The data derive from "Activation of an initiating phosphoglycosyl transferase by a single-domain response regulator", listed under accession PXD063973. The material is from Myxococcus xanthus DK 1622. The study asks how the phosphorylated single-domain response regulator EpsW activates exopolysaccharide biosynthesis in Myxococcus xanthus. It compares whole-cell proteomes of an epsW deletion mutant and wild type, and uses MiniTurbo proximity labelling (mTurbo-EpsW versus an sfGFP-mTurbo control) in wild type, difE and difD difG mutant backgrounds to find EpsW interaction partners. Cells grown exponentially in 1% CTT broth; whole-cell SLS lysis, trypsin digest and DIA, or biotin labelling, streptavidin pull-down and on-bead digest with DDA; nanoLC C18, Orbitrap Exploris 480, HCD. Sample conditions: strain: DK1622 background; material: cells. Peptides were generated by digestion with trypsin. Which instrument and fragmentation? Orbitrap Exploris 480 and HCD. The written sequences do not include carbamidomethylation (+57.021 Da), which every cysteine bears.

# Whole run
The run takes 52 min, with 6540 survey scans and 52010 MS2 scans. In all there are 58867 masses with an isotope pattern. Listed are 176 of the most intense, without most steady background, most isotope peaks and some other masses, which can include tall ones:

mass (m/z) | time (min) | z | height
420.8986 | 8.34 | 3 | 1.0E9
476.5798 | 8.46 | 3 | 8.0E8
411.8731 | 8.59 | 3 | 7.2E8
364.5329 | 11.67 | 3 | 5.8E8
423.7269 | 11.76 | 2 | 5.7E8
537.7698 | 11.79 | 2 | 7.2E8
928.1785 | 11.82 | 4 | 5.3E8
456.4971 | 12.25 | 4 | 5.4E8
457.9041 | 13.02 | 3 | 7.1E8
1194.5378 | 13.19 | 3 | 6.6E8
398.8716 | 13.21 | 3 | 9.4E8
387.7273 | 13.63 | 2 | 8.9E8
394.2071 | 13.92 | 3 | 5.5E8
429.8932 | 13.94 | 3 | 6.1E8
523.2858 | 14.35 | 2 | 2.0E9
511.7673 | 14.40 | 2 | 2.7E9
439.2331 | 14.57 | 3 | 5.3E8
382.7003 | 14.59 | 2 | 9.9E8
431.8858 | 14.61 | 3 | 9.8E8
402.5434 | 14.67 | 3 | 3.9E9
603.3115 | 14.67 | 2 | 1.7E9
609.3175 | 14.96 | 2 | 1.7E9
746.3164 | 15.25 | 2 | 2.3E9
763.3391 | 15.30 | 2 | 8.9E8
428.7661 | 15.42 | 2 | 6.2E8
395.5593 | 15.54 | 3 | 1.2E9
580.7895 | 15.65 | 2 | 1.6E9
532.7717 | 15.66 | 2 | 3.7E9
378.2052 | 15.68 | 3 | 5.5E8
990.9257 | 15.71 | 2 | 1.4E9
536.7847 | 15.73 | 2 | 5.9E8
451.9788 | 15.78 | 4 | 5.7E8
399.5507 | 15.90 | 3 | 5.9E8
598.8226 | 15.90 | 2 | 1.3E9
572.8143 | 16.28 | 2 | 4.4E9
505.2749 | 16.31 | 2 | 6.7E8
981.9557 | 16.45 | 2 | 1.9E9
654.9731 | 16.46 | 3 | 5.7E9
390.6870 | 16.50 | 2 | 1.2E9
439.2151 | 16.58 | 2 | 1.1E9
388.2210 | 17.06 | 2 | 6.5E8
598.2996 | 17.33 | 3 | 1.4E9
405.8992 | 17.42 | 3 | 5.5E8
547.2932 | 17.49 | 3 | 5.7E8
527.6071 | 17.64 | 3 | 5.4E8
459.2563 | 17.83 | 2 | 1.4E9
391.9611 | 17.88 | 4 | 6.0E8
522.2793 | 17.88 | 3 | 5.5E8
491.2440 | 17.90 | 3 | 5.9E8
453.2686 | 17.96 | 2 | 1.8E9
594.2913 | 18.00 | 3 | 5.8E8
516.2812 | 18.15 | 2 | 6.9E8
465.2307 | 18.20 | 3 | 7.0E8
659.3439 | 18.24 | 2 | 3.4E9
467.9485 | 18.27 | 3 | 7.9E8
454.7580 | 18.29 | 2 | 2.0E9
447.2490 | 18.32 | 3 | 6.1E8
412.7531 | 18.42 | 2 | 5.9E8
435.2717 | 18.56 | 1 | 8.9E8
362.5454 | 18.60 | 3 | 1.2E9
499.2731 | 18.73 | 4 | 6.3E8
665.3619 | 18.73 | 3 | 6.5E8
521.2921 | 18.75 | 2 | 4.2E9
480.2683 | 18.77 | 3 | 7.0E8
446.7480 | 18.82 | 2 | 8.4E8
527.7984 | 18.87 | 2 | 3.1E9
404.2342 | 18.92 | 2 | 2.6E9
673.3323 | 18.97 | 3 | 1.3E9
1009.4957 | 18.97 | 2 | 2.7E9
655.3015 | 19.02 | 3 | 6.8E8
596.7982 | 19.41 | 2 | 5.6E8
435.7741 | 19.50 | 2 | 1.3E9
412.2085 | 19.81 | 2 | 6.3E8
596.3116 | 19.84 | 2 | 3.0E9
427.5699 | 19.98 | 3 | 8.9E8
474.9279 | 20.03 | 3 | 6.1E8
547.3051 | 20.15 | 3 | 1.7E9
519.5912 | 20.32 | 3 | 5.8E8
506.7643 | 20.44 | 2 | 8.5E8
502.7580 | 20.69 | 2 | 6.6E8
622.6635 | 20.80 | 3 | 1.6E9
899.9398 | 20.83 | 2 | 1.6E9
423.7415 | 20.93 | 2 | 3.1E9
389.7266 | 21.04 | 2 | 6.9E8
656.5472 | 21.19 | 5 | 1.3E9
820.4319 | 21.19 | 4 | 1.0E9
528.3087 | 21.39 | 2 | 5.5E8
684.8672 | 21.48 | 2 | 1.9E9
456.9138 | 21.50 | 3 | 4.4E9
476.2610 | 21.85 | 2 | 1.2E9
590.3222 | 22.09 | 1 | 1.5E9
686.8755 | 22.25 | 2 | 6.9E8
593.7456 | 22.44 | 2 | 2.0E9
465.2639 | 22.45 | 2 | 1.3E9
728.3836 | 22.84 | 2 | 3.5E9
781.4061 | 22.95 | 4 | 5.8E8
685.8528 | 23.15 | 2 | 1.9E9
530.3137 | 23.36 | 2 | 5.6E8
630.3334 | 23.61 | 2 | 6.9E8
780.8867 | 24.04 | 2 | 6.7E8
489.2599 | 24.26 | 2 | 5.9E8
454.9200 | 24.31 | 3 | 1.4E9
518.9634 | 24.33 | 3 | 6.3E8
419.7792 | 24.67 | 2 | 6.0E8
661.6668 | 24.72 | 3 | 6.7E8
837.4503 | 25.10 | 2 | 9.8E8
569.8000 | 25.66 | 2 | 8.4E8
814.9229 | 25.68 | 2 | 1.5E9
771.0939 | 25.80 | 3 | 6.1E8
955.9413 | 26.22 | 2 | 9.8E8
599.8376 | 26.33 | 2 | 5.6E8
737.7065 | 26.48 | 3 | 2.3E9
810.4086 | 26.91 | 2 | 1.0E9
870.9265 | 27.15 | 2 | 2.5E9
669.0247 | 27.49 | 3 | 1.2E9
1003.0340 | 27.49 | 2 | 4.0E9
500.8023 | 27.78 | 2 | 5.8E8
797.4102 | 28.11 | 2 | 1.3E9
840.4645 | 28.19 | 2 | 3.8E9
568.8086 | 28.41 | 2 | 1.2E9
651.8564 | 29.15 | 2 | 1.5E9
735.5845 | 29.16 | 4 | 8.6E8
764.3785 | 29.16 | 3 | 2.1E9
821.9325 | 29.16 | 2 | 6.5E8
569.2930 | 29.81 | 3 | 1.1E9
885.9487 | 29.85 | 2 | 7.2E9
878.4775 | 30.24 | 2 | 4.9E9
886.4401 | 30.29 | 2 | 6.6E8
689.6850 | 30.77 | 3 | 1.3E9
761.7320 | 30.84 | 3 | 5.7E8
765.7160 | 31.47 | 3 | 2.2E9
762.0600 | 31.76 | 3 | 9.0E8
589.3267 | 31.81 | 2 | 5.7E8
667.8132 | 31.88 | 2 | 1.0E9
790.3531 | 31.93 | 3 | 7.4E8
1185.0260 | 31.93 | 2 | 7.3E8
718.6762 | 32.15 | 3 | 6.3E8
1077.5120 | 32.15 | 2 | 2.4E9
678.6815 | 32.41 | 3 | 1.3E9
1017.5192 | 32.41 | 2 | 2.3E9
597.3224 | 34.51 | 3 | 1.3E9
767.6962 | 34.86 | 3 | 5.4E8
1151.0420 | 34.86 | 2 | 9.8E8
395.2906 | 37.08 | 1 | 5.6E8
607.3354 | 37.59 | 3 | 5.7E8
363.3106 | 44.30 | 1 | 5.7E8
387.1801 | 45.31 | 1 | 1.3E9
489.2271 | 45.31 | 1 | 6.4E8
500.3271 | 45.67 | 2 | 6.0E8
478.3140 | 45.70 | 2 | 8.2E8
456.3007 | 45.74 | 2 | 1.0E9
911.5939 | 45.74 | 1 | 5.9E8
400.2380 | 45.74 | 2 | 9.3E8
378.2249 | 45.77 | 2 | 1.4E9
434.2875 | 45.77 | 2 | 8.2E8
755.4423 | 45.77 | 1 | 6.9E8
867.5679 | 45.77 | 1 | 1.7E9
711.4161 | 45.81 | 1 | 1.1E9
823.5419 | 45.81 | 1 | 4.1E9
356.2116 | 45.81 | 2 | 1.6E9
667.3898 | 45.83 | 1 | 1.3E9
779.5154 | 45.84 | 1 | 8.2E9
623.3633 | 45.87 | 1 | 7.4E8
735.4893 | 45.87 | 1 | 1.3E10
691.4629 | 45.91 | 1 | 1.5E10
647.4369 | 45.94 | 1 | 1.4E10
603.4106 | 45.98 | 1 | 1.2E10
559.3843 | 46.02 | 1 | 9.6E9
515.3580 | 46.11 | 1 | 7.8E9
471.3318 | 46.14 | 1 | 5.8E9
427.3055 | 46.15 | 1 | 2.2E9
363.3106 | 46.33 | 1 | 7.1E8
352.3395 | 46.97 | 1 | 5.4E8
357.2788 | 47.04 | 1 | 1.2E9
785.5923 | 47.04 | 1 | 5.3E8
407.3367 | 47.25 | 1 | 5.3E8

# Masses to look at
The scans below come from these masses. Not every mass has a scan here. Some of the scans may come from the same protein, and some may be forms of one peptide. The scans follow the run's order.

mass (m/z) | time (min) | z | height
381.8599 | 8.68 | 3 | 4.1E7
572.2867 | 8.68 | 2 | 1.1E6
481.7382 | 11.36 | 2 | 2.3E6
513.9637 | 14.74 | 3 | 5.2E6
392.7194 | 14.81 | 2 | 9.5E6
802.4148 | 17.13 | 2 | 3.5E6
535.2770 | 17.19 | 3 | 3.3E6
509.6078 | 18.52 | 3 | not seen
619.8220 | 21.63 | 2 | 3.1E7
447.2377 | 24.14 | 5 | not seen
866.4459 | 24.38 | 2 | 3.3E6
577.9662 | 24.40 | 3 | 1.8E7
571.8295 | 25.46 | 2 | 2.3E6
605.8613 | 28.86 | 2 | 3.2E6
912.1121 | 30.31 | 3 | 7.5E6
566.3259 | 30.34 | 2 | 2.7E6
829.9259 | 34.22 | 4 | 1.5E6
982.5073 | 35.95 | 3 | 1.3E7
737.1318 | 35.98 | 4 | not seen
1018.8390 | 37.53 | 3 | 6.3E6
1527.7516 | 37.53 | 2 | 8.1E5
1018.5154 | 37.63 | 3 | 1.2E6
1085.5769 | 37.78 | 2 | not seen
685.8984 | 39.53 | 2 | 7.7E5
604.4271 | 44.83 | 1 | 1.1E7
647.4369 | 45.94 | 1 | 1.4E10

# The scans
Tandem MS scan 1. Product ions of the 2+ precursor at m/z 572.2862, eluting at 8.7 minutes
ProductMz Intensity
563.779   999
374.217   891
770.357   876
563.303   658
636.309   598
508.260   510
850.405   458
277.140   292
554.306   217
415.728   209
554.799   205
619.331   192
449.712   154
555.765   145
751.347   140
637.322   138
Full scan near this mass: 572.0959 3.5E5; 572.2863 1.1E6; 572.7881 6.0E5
ID: HRVDFDQAR
Certainty: secure, 99%
Close rivals: none
Peak labels: 374.22 [y3], 636.31 [y5], 850.41 [y7], 508.26 [b4], 770.36 [b6], 449.71 [b7 2+], 277.14 [b2-NH3], 637.32 [b5-H2O]

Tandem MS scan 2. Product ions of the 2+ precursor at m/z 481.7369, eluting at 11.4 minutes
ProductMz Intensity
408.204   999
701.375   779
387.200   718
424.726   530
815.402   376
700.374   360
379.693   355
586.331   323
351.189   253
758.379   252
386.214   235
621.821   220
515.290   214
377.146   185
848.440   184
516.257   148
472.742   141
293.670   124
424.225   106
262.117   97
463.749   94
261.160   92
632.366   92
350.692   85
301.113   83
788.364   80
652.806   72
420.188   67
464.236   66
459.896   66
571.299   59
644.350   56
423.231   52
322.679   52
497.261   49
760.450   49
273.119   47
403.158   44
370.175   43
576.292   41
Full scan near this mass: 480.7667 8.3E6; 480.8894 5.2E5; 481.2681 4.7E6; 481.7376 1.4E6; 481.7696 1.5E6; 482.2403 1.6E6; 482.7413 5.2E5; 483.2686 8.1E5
ID: FGGDAKPDR
Certainty: secure, 99%
Close rivals: none
Peak labels: 387.20 [y3], 515.29 [y4], 586.33 [y5], 293.67 [y5 2+], 758.38 [y7], 379.69 [y7 2+], 815.40 [y8], 408.20 [y8 2+], 262.12 [b3], 377.15 [b4], 788.36 [b8], 273.12 [y2-NH3], 370.18 [y3-NH3], 301.11 [int(GGDA)]

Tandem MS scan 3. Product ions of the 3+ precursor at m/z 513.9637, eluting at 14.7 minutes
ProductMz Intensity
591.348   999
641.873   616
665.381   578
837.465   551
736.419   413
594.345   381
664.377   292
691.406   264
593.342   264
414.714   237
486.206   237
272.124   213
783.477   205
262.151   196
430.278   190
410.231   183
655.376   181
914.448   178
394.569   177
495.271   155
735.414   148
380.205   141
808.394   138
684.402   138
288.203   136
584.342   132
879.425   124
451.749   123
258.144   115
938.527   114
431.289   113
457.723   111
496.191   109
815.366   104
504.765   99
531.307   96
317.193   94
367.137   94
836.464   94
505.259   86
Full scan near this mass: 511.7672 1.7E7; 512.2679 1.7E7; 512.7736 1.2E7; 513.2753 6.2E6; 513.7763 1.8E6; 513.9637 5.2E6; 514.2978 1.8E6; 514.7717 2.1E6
ID: SAVTPTTVKAPTAAPK
Certainty: probable, 90%
Close rivals: none
Peak labels: 584.34 [y6], 655.38 [y7], 783.48 [y8], 591.35 [y12 2+], 641.87 [y13 2+], 691.41 [y14 2+], 258.14 [b3], 938.53 [b10-H2O]

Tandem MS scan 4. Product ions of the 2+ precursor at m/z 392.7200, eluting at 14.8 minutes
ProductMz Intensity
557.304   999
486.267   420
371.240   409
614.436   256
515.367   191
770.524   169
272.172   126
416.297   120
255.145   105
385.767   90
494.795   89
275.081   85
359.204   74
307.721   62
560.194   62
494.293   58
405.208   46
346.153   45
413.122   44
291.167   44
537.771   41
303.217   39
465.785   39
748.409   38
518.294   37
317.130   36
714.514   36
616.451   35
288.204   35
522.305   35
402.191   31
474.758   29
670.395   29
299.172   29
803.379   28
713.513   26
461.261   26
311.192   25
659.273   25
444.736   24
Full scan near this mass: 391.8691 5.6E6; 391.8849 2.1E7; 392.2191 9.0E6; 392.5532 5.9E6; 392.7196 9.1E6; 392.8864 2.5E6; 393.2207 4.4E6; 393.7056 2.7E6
ID: GGIADVPR
Certainty: secure, 99%
Close rivals: none
Peak labels: 272.17 [y2], 371.24 [y3], 486.27 [y4], 557.30 [y5], 670.40 [y6], 299.17 [b4], 255.15 [y2-NH3]
Further peaks fit a co-eluting peptide: HCDFVINSGK, 3+, precursor 392.85. Ions: 291.17 [y3], 405.21 [y4], 413.12 [b3], 518.29 [y5], 560.19 [b4]

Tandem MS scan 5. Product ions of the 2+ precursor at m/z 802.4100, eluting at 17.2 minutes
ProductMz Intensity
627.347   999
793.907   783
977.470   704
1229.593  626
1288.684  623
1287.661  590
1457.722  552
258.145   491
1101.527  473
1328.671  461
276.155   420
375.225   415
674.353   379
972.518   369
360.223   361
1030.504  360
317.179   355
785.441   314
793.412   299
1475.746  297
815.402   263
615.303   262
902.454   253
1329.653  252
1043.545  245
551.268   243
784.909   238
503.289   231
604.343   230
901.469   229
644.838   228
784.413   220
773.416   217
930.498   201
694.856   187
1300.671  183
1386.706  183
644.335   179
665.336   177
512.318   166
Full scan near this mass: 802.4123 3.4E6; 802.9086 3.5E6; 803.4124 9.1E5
ID: LRIEDGMSQAQVEK
Certainty: secure, 99%
Close rivals: none
Peak labels: 276.16 [y2], 375.23 [y3], 503.29 [y4], 977.47 [y9], 512.32 [b4], 627.35 [b5], 815.40 [b7], 902.45 [b8], 1030.50 [b9], 1101.53 [b10], 551.27 [b10 2+], 1229.59 [b11], 615.30 [b11 2+], 1328.67 [b12], 1457.72 [b13], 258.15 [y2-H2O], 1300.67 [a12], 793.41 [precursor-H2O 2+], 793.91 [precursor-NH3 2+]
Further peaks fit a co-eluting peptide: KSTPFAAQVAAGDAAAK, 2+, precursor 802.43. Ions: 360.22 [y4], 674.35 [y8], 773.42 [y9], 901.47 [y10], 972.52 [y11], 1043.55 [y12], 1386.71 [b15], 1475.75 [y16]

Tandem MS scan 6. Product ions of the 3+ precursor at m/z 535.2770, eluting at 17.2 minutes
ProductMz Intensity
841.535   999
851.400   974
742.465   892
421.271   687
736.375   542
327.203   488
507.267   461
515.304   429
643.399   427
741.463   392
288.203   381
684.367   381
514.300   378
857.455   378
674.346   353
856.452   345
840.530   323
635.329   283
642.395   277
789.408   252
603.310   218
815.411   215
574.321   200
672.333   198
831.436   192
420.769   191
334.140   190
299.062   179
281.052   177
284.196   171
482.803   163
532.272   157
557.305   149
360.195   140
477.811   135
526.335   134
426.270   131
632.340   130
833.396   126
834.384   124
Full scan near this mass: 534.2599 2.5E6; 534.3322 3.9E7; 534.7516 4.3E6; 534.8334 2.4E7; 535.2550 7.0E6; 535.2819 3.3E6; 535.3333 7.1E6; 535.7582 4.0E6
ID: LRIEDGMSQAQVEK
Certainty: uncertain, 60%
Close rivals: none
Peak labels: 574.32 [y5], 789.41 [y7], 684.37 [b6], 815.41 [b7]
Further peaks fit a co-eluting peptide: NIVVKPELR, 2+, precursor 534.33. Ions: 288.20 [y2], 327.20 [b3], 426.27 [b4], 514.30 [y4], 642.40 [y5], 741.46 [y6], 840.53 [y7]

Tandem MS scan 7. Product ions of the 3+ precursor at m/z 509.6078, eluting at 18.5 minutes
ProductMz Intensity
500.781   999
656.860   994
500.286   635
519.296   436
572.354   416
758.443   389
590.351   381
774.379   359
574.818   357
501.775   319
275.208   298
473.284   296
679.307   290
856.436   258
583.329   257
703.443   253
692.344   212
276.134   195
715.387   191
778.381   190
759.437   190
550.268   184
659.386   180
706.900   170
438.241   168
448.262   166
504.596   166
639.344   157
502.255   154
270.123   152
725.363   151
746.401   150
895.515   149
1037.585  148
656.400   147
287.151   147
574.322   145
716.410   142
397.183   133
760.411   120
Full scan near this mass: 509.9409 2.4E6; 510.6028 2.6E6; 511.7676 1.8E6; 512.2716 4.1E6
ID: DVFQAAHVNELKR
Certainty: secure, 99%
Close rivals: none
Peak labels: 659.39 [y5], 758.44 [y6], 895.52 [y7], 448.26 [y7 2+], 1037.59 [y9], 519.30 [y9 2+], 583.33 [y10 2+], 656.86 [y11 2+], 438.24 [y11 3+], 574.32 [y10-H2O 2+], 574.82 [y10-NH3 2+]

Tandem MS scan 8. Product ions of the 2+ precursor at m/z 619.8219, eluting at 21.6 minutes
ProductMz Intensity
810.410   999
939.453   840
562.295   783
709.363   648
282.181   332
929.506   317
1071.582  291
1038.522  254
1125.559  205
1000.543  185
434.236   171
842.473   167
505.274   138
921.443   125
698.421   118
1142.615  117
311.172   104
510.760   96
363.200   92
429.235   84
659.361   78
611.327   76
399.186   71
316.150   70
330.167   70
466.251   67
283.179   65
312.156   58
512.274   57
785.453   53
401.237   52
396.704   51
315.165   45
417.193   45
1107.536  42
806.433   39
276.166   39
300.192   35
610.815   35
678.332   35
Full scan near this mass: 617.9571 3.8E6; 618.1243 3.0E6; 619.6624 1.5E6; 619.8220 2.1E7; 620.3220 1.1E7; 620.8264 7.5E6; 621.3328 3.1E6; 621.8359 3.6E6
ID: LSVETFGAASTR
Certainty: secure, 99%
Close rivals: none
Peak labels: 276.17 [y2], 363.20 [y3], 434.24 [y4], 505.27 [y5], 562.30 [y6], 709.36 [y7], 810.41 [y8], 939.45 [y9], 1038.52 [y10], 1125.56 [y11], 300.19 [b3], 429.24 [b4], 396.70 [y8-H2O 2+], 921.44 [y9-H2O], 510.76 [y10-H2O 2+], 1107.54 [y11-H2O], 282.18 [b3-H2O], 512.27 [b5-H2O], 401.24 [a4], 610.82 [precursor-H2O 2+], 312.16 [int(VET-H2O)], 316.15 [int(SVE)], 330.17 [int(VET)]

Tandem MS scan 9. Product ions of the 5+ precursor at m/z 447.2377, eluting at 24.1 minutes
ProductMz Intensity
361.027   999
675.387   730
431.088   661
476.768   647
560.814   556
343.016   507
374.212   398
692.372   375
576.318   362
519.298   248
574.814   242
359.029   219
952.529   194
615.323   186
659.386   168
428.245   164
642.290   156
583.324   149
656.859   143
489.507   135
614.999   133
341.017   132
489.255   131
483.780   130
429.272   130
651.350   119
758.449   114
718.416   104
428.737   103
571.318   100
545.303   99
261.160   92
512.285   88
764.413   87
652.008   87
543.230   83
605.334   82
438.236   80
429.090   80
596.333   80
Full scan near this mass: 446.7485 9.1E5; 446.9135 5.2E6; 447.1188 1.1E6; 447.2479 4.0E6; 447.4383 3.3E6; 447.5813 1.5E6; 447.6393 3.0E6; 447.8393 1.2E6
Against scan 7, the neutral mass is about 705.35 Da heavier. Recurring here: scan 7's y5, y6, y9 2+, y10 2+, y11 2+ and y11 3+.
ID: FIEMGKDVFQAAHVNELKR
Certainty: secure, 99%
Close rivals: none
Peak labels: 659.39 [y5], 758.45 [y6], 483.78 [y8 2+], 519.30 [y9 2+], 583.32 [y10 2+], 656.86 [y11 2+], 438.24 [y11 3+], 571.32 [y15 3+], 615.00 [y16 3+], 261.16 [b2], 574.81 [y10-NH3 2+]

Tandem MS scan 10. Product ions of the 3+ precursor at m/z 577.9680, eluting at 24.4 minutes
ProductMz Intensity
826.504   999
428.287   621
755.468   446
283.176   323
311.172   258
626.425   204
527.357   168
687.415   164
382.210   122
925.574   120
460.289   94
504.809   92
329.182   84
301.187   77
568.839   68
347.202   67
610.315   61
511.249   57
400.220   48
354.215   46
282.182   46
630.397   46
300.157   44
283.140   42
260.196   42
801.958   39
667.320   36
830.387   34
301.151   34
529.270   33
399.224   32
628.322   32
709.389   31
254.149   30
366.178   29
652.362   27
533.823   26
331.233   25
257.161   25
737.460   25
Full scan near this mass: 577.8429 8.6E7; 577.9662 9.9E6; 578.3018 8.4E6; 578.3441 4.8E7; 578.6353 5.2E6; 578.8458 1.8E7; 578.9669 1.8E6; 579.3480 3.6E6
ID: EVHLMGYSQGGLITAR
Certainty: probable, 90%
Close rivals: none
Peak labels: 347.20 [y3], 460.29 [y4], 630.40 [y6], 687.42 [y7], 366.18 [b3], 667.32 [b6], 830.39 [b7]
Further peaks fit a co-eluting peptide: AGTVAEVVPALK, 2+, precursor 577.84. Ions: 260.20 [y2], 329.18 [b4], 331.23 [y3], 400.22 [b5], 428.29 [y4], 527.36 [y5], 626.43 [y6], 755.47 [y7], 826.50 [y8], 925.57 [y9]

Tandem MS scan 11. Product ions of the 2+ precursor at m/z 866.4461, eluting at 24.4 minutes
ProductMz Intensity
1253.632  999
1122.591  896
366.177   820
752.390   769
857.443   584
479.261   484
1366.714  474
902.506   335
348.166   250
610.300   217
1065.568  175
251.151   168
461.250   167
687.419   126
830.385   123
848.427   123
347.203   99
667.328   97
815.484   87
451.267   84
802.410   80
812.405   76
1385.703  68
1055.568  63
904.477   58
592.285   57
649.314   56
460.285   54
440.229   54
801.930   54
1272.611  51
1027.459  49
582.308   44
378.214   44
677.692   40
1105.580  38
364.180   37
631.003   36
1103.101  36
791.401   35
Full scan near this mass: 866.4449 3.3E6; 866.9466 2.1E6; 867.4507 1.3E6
The same neutral mass as scan 10, in a different charge state and at about the same time. Shared peaks include that scan's b3, b6, b7, y3, y4 and y7.
ID: EVHLMGYSQGGLITAR
Certainty: secure, 99%
Close rivals: none
Peak labels: 347.20 [y3], 460.29 [y4], 687.42 [y7], 815.48 [y8], 902.51 [y9], 1065.57 [y10], 1122.59 [y11], 1253.63 [y12], 1366.71 [y13], 752.39 [y14 2+], 801.93 [y15 2+], 366.18 [b3], 479.26 [b4], 610.30 [b5], 667.33 [b6], 830.39 [b7], 1272.61 [b12], 1385.70 [b13], 1105.58 [y11-NH3], 348.17 [b3-H2O], 461.25 [b4-H2O], 592.29 [b5-H2O], 649.31 [b6-H2O], 1027.46 [b9-H2O], 451.27 [a4], 582.31 [a5], 857.44 [precursor-H2O 2+], 251.15 [int(HL)]

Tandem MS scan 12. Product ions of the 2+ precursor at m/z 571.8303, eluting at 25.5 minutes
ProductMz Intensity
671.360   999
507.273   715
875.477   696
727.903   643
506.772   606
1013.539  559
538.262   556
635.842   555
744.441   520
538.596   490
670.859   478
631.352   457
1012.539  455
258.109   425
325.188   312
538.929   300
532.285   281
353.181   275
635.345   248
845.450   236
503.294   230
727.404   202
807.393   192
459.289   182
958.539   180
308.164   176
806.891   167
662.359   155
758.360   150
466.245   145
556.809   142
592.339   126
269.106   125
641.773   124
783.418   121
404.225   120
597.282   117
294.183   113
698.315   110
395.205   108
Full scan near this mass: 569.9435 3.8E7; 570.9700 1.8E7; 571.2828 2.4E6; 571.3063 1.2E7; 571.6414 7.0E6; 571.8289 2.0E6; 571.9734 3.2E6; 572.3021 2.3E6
ID: ALLDQVGLGTR
Certainty: probable, 85%
Close rivals: none
Peak labels: 503.29 [y5], 845.45 [y8], 958.54 [y9]

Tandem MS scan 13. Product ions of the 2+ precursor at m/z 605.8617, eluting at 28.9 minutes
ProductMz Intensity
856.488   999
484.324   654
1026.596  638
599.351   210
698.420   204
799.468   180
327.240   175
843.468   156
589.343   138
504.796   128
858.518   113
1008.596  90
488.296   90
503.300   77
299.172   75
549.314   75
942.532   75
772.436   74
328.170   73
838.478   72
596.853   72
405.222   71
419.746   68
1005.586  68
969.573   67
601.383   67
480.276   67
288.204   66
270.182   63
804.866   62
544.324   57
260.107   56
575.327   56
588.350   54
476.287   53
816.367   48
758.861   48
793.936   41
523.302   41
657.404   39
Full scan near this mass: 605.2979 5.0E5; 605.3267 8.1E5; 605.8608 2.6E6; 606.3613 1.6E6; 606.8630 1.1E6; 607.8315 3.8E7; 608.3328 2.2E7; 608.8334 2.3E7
ID: AIGLGTVDPVLR
Certainty: secure, 99%
Close rivals: none
Peak labels: 288.20 [y2], 484.32 [y4], 599.35 [y5], 698.42 [y6], 799.47 [y7], 856.49 [y8], 969.57 [y9], 1026.60 [y10], 838.48 [y8-H2O], 419.75 [y8-H2O 2+], 476.29 [y9-H2O 2+], 504.80 [y10-H2O 2+], 596.85 [precursor-H2O 2+]

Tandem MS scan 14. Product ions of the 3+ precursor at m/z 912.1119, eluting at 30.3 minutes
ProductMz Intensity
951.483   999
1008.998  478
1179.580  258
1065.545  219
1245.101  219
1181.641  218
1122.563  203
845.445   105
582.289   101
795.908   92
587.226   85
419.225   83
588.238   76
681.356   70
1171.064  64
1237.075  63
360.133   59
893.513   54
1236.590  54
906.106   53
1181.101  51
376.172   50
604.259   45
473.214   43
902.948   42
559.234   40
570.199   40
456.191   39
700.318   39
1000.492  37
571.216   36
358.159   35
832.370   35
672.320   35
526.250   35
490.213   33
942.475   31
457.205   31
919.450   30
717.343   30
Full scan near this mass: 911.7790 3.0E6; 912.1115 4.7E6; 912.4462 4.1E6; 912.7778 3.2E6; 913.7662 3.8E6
ID: no peptide assigned

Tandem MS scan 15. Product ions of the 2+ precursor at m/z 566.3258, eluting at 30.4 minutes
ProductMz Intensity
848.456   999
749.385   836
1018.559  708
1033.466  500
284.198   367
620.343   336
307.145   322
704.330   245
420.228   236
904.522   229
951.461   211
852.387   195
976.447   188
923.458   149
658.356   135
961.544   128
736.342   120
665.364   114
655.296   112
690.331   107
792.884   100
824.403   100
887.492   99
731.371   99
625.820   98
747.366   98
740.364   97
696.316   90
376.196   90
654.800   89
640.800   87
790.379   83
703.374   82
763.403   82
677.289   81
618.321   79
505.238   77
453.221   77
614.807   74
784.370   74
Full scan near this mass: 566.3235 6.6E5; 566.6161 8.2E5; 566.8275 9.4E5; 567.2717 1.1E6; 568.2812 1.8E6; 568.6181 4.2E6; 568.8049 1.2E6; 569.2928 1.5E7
ID: IGIVESILCK
Certainty: secure, 99%
Close rivals: none
Peak labels: 307.15 [y2], 420.23 [y3], 620.34 [y5], 749.39 [y6], 848.46 [y7], 961.54 [y8], 1018.56 [y9], 284.20 [b3], 731.37 [y6-H2O]

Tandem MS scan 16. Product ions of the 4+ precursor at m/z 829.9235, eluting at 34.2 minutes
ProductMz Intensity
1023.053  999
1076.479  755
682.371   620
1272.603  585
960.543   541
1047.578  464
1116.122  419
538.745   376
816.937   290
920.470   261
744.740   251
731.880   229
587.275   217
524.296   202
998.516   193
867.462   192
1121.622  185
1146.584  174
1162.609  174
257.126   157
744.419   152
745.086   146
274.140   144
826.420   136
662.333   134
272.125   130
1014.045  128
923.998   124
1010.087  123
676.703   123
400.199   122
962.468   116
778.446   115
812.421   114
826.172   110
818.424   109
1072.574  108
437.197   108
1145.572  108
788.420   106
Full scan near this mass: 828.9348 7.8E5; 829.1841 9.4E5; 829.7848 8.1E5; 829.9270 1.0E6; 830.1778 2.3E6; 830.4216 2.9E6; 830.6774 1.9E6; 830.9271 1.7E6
ID: YVHYVNNADPVPTLTGLGGSVDPTAFLKDAGK
Certainty: probable, 90%
Close rivals: none
Peak labels: 778.45 [y7], 1047.58 [y10], 524.30 [y10 2+], 1162.61 [y11], 731.88 [y15 2+], 788.42 [y16 2+], 816.94 [y17 2+], 867.46 [y18 2+], 924.00 [y19 2+], 1023.05 [y21 2+], 682.37 [y21 3+], 1072.57 [y22 2+], 400.20 [b3], 662.33 [b5], 1076.48 [b9], 538.75 [b9 2+], 587.28 [b10 2+], 1272.60 [b11], 1145.57 [y11-NH3], 1014.05 [y21-H2O 2+], 437.20 [b7-NH3 2+]

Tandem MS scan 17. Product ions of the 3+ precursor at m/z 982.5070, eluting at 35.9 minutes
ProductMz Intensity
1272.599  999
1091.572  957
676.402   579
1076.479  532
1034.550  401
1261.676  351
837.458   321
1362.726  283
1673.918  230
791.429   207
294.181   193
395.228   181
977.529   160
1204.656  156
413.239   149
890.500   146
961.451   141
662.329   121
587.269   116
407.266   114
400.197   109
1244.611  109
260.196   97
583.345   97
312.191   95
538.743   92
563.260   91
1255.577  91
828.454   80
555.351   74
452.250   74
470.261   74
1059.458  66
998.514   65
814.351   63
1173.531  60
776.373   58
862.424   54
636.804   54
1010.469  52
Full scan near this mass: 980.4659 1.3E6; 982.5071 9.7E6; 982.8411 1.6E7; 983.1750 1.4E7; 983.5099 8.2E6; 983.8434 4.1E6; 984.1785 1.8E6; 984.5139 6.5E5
Relative to scan 16, the neutral mass is about 371.17 Da lighter. Recurring here: scan 16's b3, b5, b9, b9 2+, b10 2+ and b11. Shifted by that mass, divided by the ion's charge: scan 16's y10 to 676.40 (y6 here), y11 to 791.43 (y7 here), y21 2+ to 837.46 (y17 2+ here).
ID: YVHYVNNADPVPTLTGLGGSVDPTAFLK
Certainty: secure, 99%
Close rivals: none
Peak labels: 260.20 [y2], 407.27 [y3], 676.40 [y6], 791.43 [y7], 890.50 [y8], 977.53 [y9], 1034.55 [y10], 1091.57 [y11], 1204.66 [y12], 1261.68 [y13], 1362.73 [y14], 1673.92 [y17], 837.46 [y17 2+], 400.20 [b3], 563.26 [b4], 662.33 [b5], 776.37 [b6], 961.45 [b8], 1076.48 [b9], 538.74 [b9 2+], 1173.53 [b10], 587.27 [b10 2+], 1272.60 [b11], 636.80 [b11 2+], 828.45 [y17-H2O 2+], 1059.46 [b9-NH3], 1255.58 [b11-NH3], 862.42 [b16-H2O 2+], 1244.61 [a11], 294.18 [int(PVP)], 312.19 [int(PTL)], 395.23 [int(PVPT)], 413.24 [int(PTLT)], 470.26 [int(PTLTG)], 583.35 [int(PTLTGL)]

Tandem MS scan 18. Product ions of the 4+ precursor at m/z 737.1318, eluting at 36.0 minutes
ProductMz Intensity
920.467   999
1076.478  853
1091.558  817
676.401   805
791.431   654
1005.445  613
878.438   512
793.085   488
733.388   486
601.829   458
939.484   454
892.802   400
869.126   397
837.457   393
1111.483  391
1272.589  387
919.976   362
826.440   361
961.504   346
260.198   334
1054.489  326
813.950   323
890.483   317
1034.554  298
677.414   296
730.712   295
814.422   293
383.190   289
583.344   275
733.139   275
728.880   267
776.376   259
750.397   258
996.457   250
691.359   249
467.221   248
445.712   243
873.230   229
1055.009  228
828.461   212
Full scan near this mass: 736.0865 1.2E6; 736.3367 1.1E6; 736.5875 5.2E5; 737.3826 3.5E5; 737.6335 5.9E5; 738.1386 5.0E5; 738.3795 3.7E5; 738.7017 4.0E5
The same neutral mass as scan 17, at another charge and at about the same time. Shared peaks include scan 17's b11, y2, y6, y7, y8, y10, y11 and y17 2+.
ID: YVHYVNNADPVPTLTGLGGSVDPTAFLK
Certainty: probable, 90%
Close rivals: none
Peak labels: 260.20 [y2], 676.40 [y6], 791.43 [y7], 890.48 [y8], 1034.55 [y10], 1091.56 [y11], 837.46 [y17 2+], 776.38 [b6], 445.71 [b7 2+], 1076.48 [b9], 1272.59 [b11], 828.46 [y17-H2O 2+], 383.19 [int(ADPV)], 583.34 [int(PTLTGL)]

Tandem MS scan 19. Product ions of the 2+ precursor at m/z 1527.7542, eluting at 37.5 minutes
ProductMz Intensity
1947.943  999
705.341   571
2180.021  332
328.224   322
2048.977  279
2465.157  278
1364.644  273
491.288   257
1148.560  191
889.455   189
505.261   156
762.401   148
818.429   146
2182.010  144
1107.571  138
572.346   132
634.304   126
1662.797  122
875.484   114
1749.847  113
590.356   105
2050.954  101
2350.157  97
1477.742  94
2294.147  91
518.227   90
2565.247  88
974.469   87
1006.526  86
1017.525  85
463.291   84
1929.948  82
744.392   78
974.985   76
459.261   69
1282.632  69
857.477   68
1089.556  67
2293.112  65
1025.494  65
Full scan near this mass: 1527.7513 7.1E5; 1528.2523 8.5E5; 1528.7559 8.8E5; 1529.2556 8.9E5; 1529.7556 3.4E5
ID: TILYVN(deam)GIMTPTSGQLSEMQAIAETADAK
Certainty: probable, 95%
Close rivals: none
Peak labels: 505.26 [y5], 634.30 [y6], 705.34 [y7], 818.43 [y8], 889.46 [y9], 1017.53 [y10], 1148.56 [y11], 1364.64 [y13], 1477.74 [y14], 1662.80 [y16], 1749.85 [y17], 1947.94 [y19], 974.47 [y19 2+], 2048.98 [y20], 2180.02 [y21], 2293.11 [y22], 2465.16 [y24], 1282.63 [y25 2+], 328.22 [b3], 491.29 [b4], 590.36 [b5], 762.40 [b7], 875.48 [b8], 1006.53 [b9], 1107.57 [b10], 2350.16 [b22], 1929.95 [y19-H2O], 572.35 [b5-H2O], 744.39 [b7-H2O], 857.48 [b8-H2O], 1089.56 [b10-H2O], 463.29 [a4]

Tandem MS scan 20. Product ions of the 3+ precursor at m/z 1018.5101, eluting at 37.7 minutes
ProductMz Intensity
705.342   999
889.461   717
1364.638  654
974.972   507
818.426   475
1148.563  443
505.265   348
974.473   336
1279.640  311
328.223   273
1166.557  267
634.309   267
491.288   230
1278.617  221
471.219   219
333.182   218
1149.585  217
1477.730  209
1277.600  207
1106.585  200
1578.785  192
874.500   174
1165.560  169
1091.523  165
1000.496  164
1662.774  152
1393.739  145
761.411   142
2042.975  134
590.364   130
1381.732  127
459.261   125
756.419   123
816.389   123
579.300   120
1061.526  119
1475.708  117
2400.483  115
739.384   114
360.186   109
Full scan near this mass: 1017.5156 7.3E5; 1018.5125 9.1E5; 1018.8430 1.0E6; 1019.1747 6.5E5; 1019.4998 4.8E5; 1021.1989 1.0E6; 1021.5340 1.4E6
Relative to scan 19, the neutral mass is about 0.99 Da lighter. The peaks in common include that scan's y7, y8, y9, y11, y13, y14, y16 and y19 2+. Moved by the same mass: that scan's b7 to 761.41, b8 to 874.50, b10 to 1106.59.
ID: TILYVNGIMTPTSGQLSEMQAIAETADAK
Certainty: secure, 99%
Close rivals: none
Peak labels: 333.18 [y3], 505.27 [y5], 634.31 [y6], 705.34 [y7], 818.43 [y8], 889.46 [y9], 1148.56 [y11], 1277.60 [y12], 1364.64 [y13], 1477.73 [y14], 1662.77 [y16], 974.47 [y19 2+], 328.22 [b3], 491.29 [b4], 590.36 [b5], 761.41 [b7], 874.50 [b8], 1106.59 [b10], 1000.50 [y10-NH3], 1166.56 [y23-H2O 2+], 471.22 [int(PTSGQ)], 974.97 [y19 2+ iso1]

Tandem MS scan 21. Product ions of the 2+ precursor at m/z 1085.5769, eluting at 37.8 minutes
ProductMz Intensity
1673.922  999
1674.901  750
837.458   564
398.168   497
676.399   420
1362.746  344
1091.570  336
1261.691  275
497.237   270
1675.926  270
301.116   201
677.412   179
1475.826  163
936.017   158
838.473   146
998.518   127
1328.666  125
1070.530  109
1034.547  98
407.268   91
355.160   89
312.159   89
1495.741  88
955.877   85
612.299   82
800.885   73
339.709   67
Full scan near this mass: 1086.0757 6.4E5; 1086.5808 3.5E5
Relative to scan 18, this peptide measures about 775.36 Da lighter. The peaks in common include that scan's y6, y10, y11 and y17 2+. Shifted by that mass: that scan's b9 to 301.12 (b3 here), b11 to 497.24 (b5 here).
ID: NADPVPTLTGLGGSVDPTAFLK
Certainty: probable, 90%
Close rivals: none
Peak labels: 407.27 [y3], 676.40 [y6], 1034.55 [y10], 1091.57 [y11], 1261.69 [y13], 1362.75 [y14], 1475.83 [y15], 1673.92 [y17], 837.46 [y17 2+], 301.12 [b3], 398.17 [b4], 497.24 [b5], 312.16 [int(DPV)]

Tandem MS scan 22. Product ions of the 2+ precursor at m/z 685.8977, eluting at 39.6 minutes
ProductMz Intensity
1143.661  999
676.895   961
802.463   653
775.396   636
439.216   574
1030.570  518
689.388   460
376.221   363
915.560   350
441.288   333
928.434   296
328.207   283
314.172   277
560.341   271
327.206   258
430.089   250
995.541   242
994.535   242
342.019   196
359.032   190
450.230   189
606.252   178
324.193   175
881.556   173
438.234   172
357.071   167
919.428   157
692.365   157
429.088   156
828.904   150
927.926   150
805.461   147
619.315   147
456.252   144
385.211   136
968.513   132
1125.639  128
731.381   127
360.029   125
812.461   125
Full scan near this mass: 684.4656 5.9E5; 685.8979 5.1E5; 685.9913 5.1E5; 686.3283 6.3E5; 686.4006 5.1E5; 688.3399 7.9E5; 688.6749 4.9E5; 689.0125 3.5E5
ID: QVLDLLEALTQK
Certainty: secure, 99%
Close rivals: none
Peak labels: 376.22 [y3], 560.34 [y5], 689.39 [y6], 802.46 [y7], 915.56 [y8], 1030.57 [y9], 1143.66 [y10], 456.25 [b4], 1125.64 [y10-H2O], 324.19 [b3-NH3], 438.23 [b4-H2O], 439.22 [b4-NH3], 676.90 [precursor-H2O 2+], 314.17 [int(LEA)]

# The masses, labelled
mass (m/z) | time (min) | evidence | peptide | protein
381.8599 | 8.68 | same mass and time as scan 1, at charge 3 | HRVDFDQAR | DUF676 domain-containing protein (Q1CZ35)
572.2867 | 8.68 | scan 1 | HRVDFDQAR | DUF676 domain-containing protein (Q1CZ35)
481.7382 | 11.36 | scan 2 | FGGDAKPDR | DUF676 domain-containing protein (Q1CZ35)
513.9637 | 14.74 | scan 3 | SAVTPTTVKAPTAAPK | DUF676 domain-containing protein (Q1CZ35)
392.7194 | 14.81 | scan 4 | GGIADVPR | DUF676 domain-containing protein (Q1CZ35)
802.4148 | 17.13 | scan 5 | LRIEDGMSQAQVEK | DUF676 domain-containing protein (Q1CZ35)
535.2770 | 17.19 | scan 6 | LRIEDGMSQAQVEK (uncertain) | DUF676 domain-containing protein (Q1CZ35), if the peptide is right
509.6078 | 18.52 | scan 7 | DVFQAAHVNELKR | DUF676 domain-containing protein (Q1CZ35)
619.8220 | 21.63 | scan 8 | LSVETFGAASTR | DUF676 domain-containing protein (Q1CZ35)
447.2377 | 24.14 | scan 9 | FIEMGKDVFQAAHVNELKR | DUF676 domain-containing protein (Q1CZ35)
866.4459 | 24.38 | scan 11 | EVHLMGYSQGGLITAR | DUF676 domain-containing protein (Q1CZ35)
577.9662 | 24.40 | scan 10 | EVHLMGYSQGGLITAR | DUF676 domain-containing protein (Q1CZ35)
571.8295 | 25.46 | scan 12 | ALLDQVGLGTR | ABC transporter, ATP-binding protein (Q1CXJ0)
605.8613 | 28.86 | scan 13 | AIGLGTVDPVLR | rmd
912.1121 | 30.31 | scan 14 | unassigned | -
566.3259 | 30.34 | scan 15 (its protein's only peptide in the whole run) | IGIVESILCK | HAMP domain/HD domain protein (Q1DAN3) (rests on one peptide)
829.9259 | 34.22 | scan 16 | YVHYVNNADPVPTLTGLGGSVDPTAFLKDAGK | DUF676 domain-containing protein (Q1CZ35)
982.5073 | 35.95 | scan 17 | YVHYVNNADPVPTLTGLGGSVDPTAFLK | DUF676 domain-containing protein (Q1CZ35)
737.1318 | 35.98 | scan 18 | YVHYVNNADPVPTLTGLGGSVDPTAFLK | DUF676 domain-containing protein (Q1CZ35)
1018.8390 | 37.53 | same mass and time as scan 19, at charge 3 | TILYVN(deam)GIMTPTSGQLSEMQAIAETADAK | DUF676 domain-containing protein (Q1CZ35)
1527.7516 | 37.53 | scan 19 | TILYVN(deam)GIMTPTSGQLSEMQAIAETADAK | DUF676 domain-containing protein (Q1CZ35)
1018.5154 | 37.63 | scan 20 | TILYVNGIMTPTSGQLSEMQAIAETADAK | DUF676 domain-containing protein (Q1CZ35)
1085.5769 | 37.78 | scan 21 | NADPVPTLTGLGGSVDPTAFLK | DUF676 domain-containing protein (Q1CZ35)
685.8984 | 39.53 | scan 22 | QVLDLLEALTQK | ABC transporter, ATP-binding protein (Q1CXJ0)
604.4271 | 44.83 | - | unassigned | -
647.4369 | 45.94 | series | probably an ethoxylated polymer, one of a series 44.026 Da apart in neutral mass | -

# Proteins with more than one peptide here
- Scans 1, 2, 3, 4, 5, 7, 8, 9, 10, 11, 16, 17, 18, 19, 20 and 21: 13 peptides of DUF676 domain-containing protein (MXAN_6207, Q1CZ35). These scans cover residues 25-40, 53-79, 81-89, 126-154, 201-216, 225-238, 243-254, 261-292 and 319-327 of its 331 residues. Scan 6 may belong here too.
- Scans 12 and 22: 2 peptides of ABC transporter, ATP-binding protein (MXAN_6765, Q1CXJ0). These scans cover residues 132-142 and 187-198 of its 242 residues.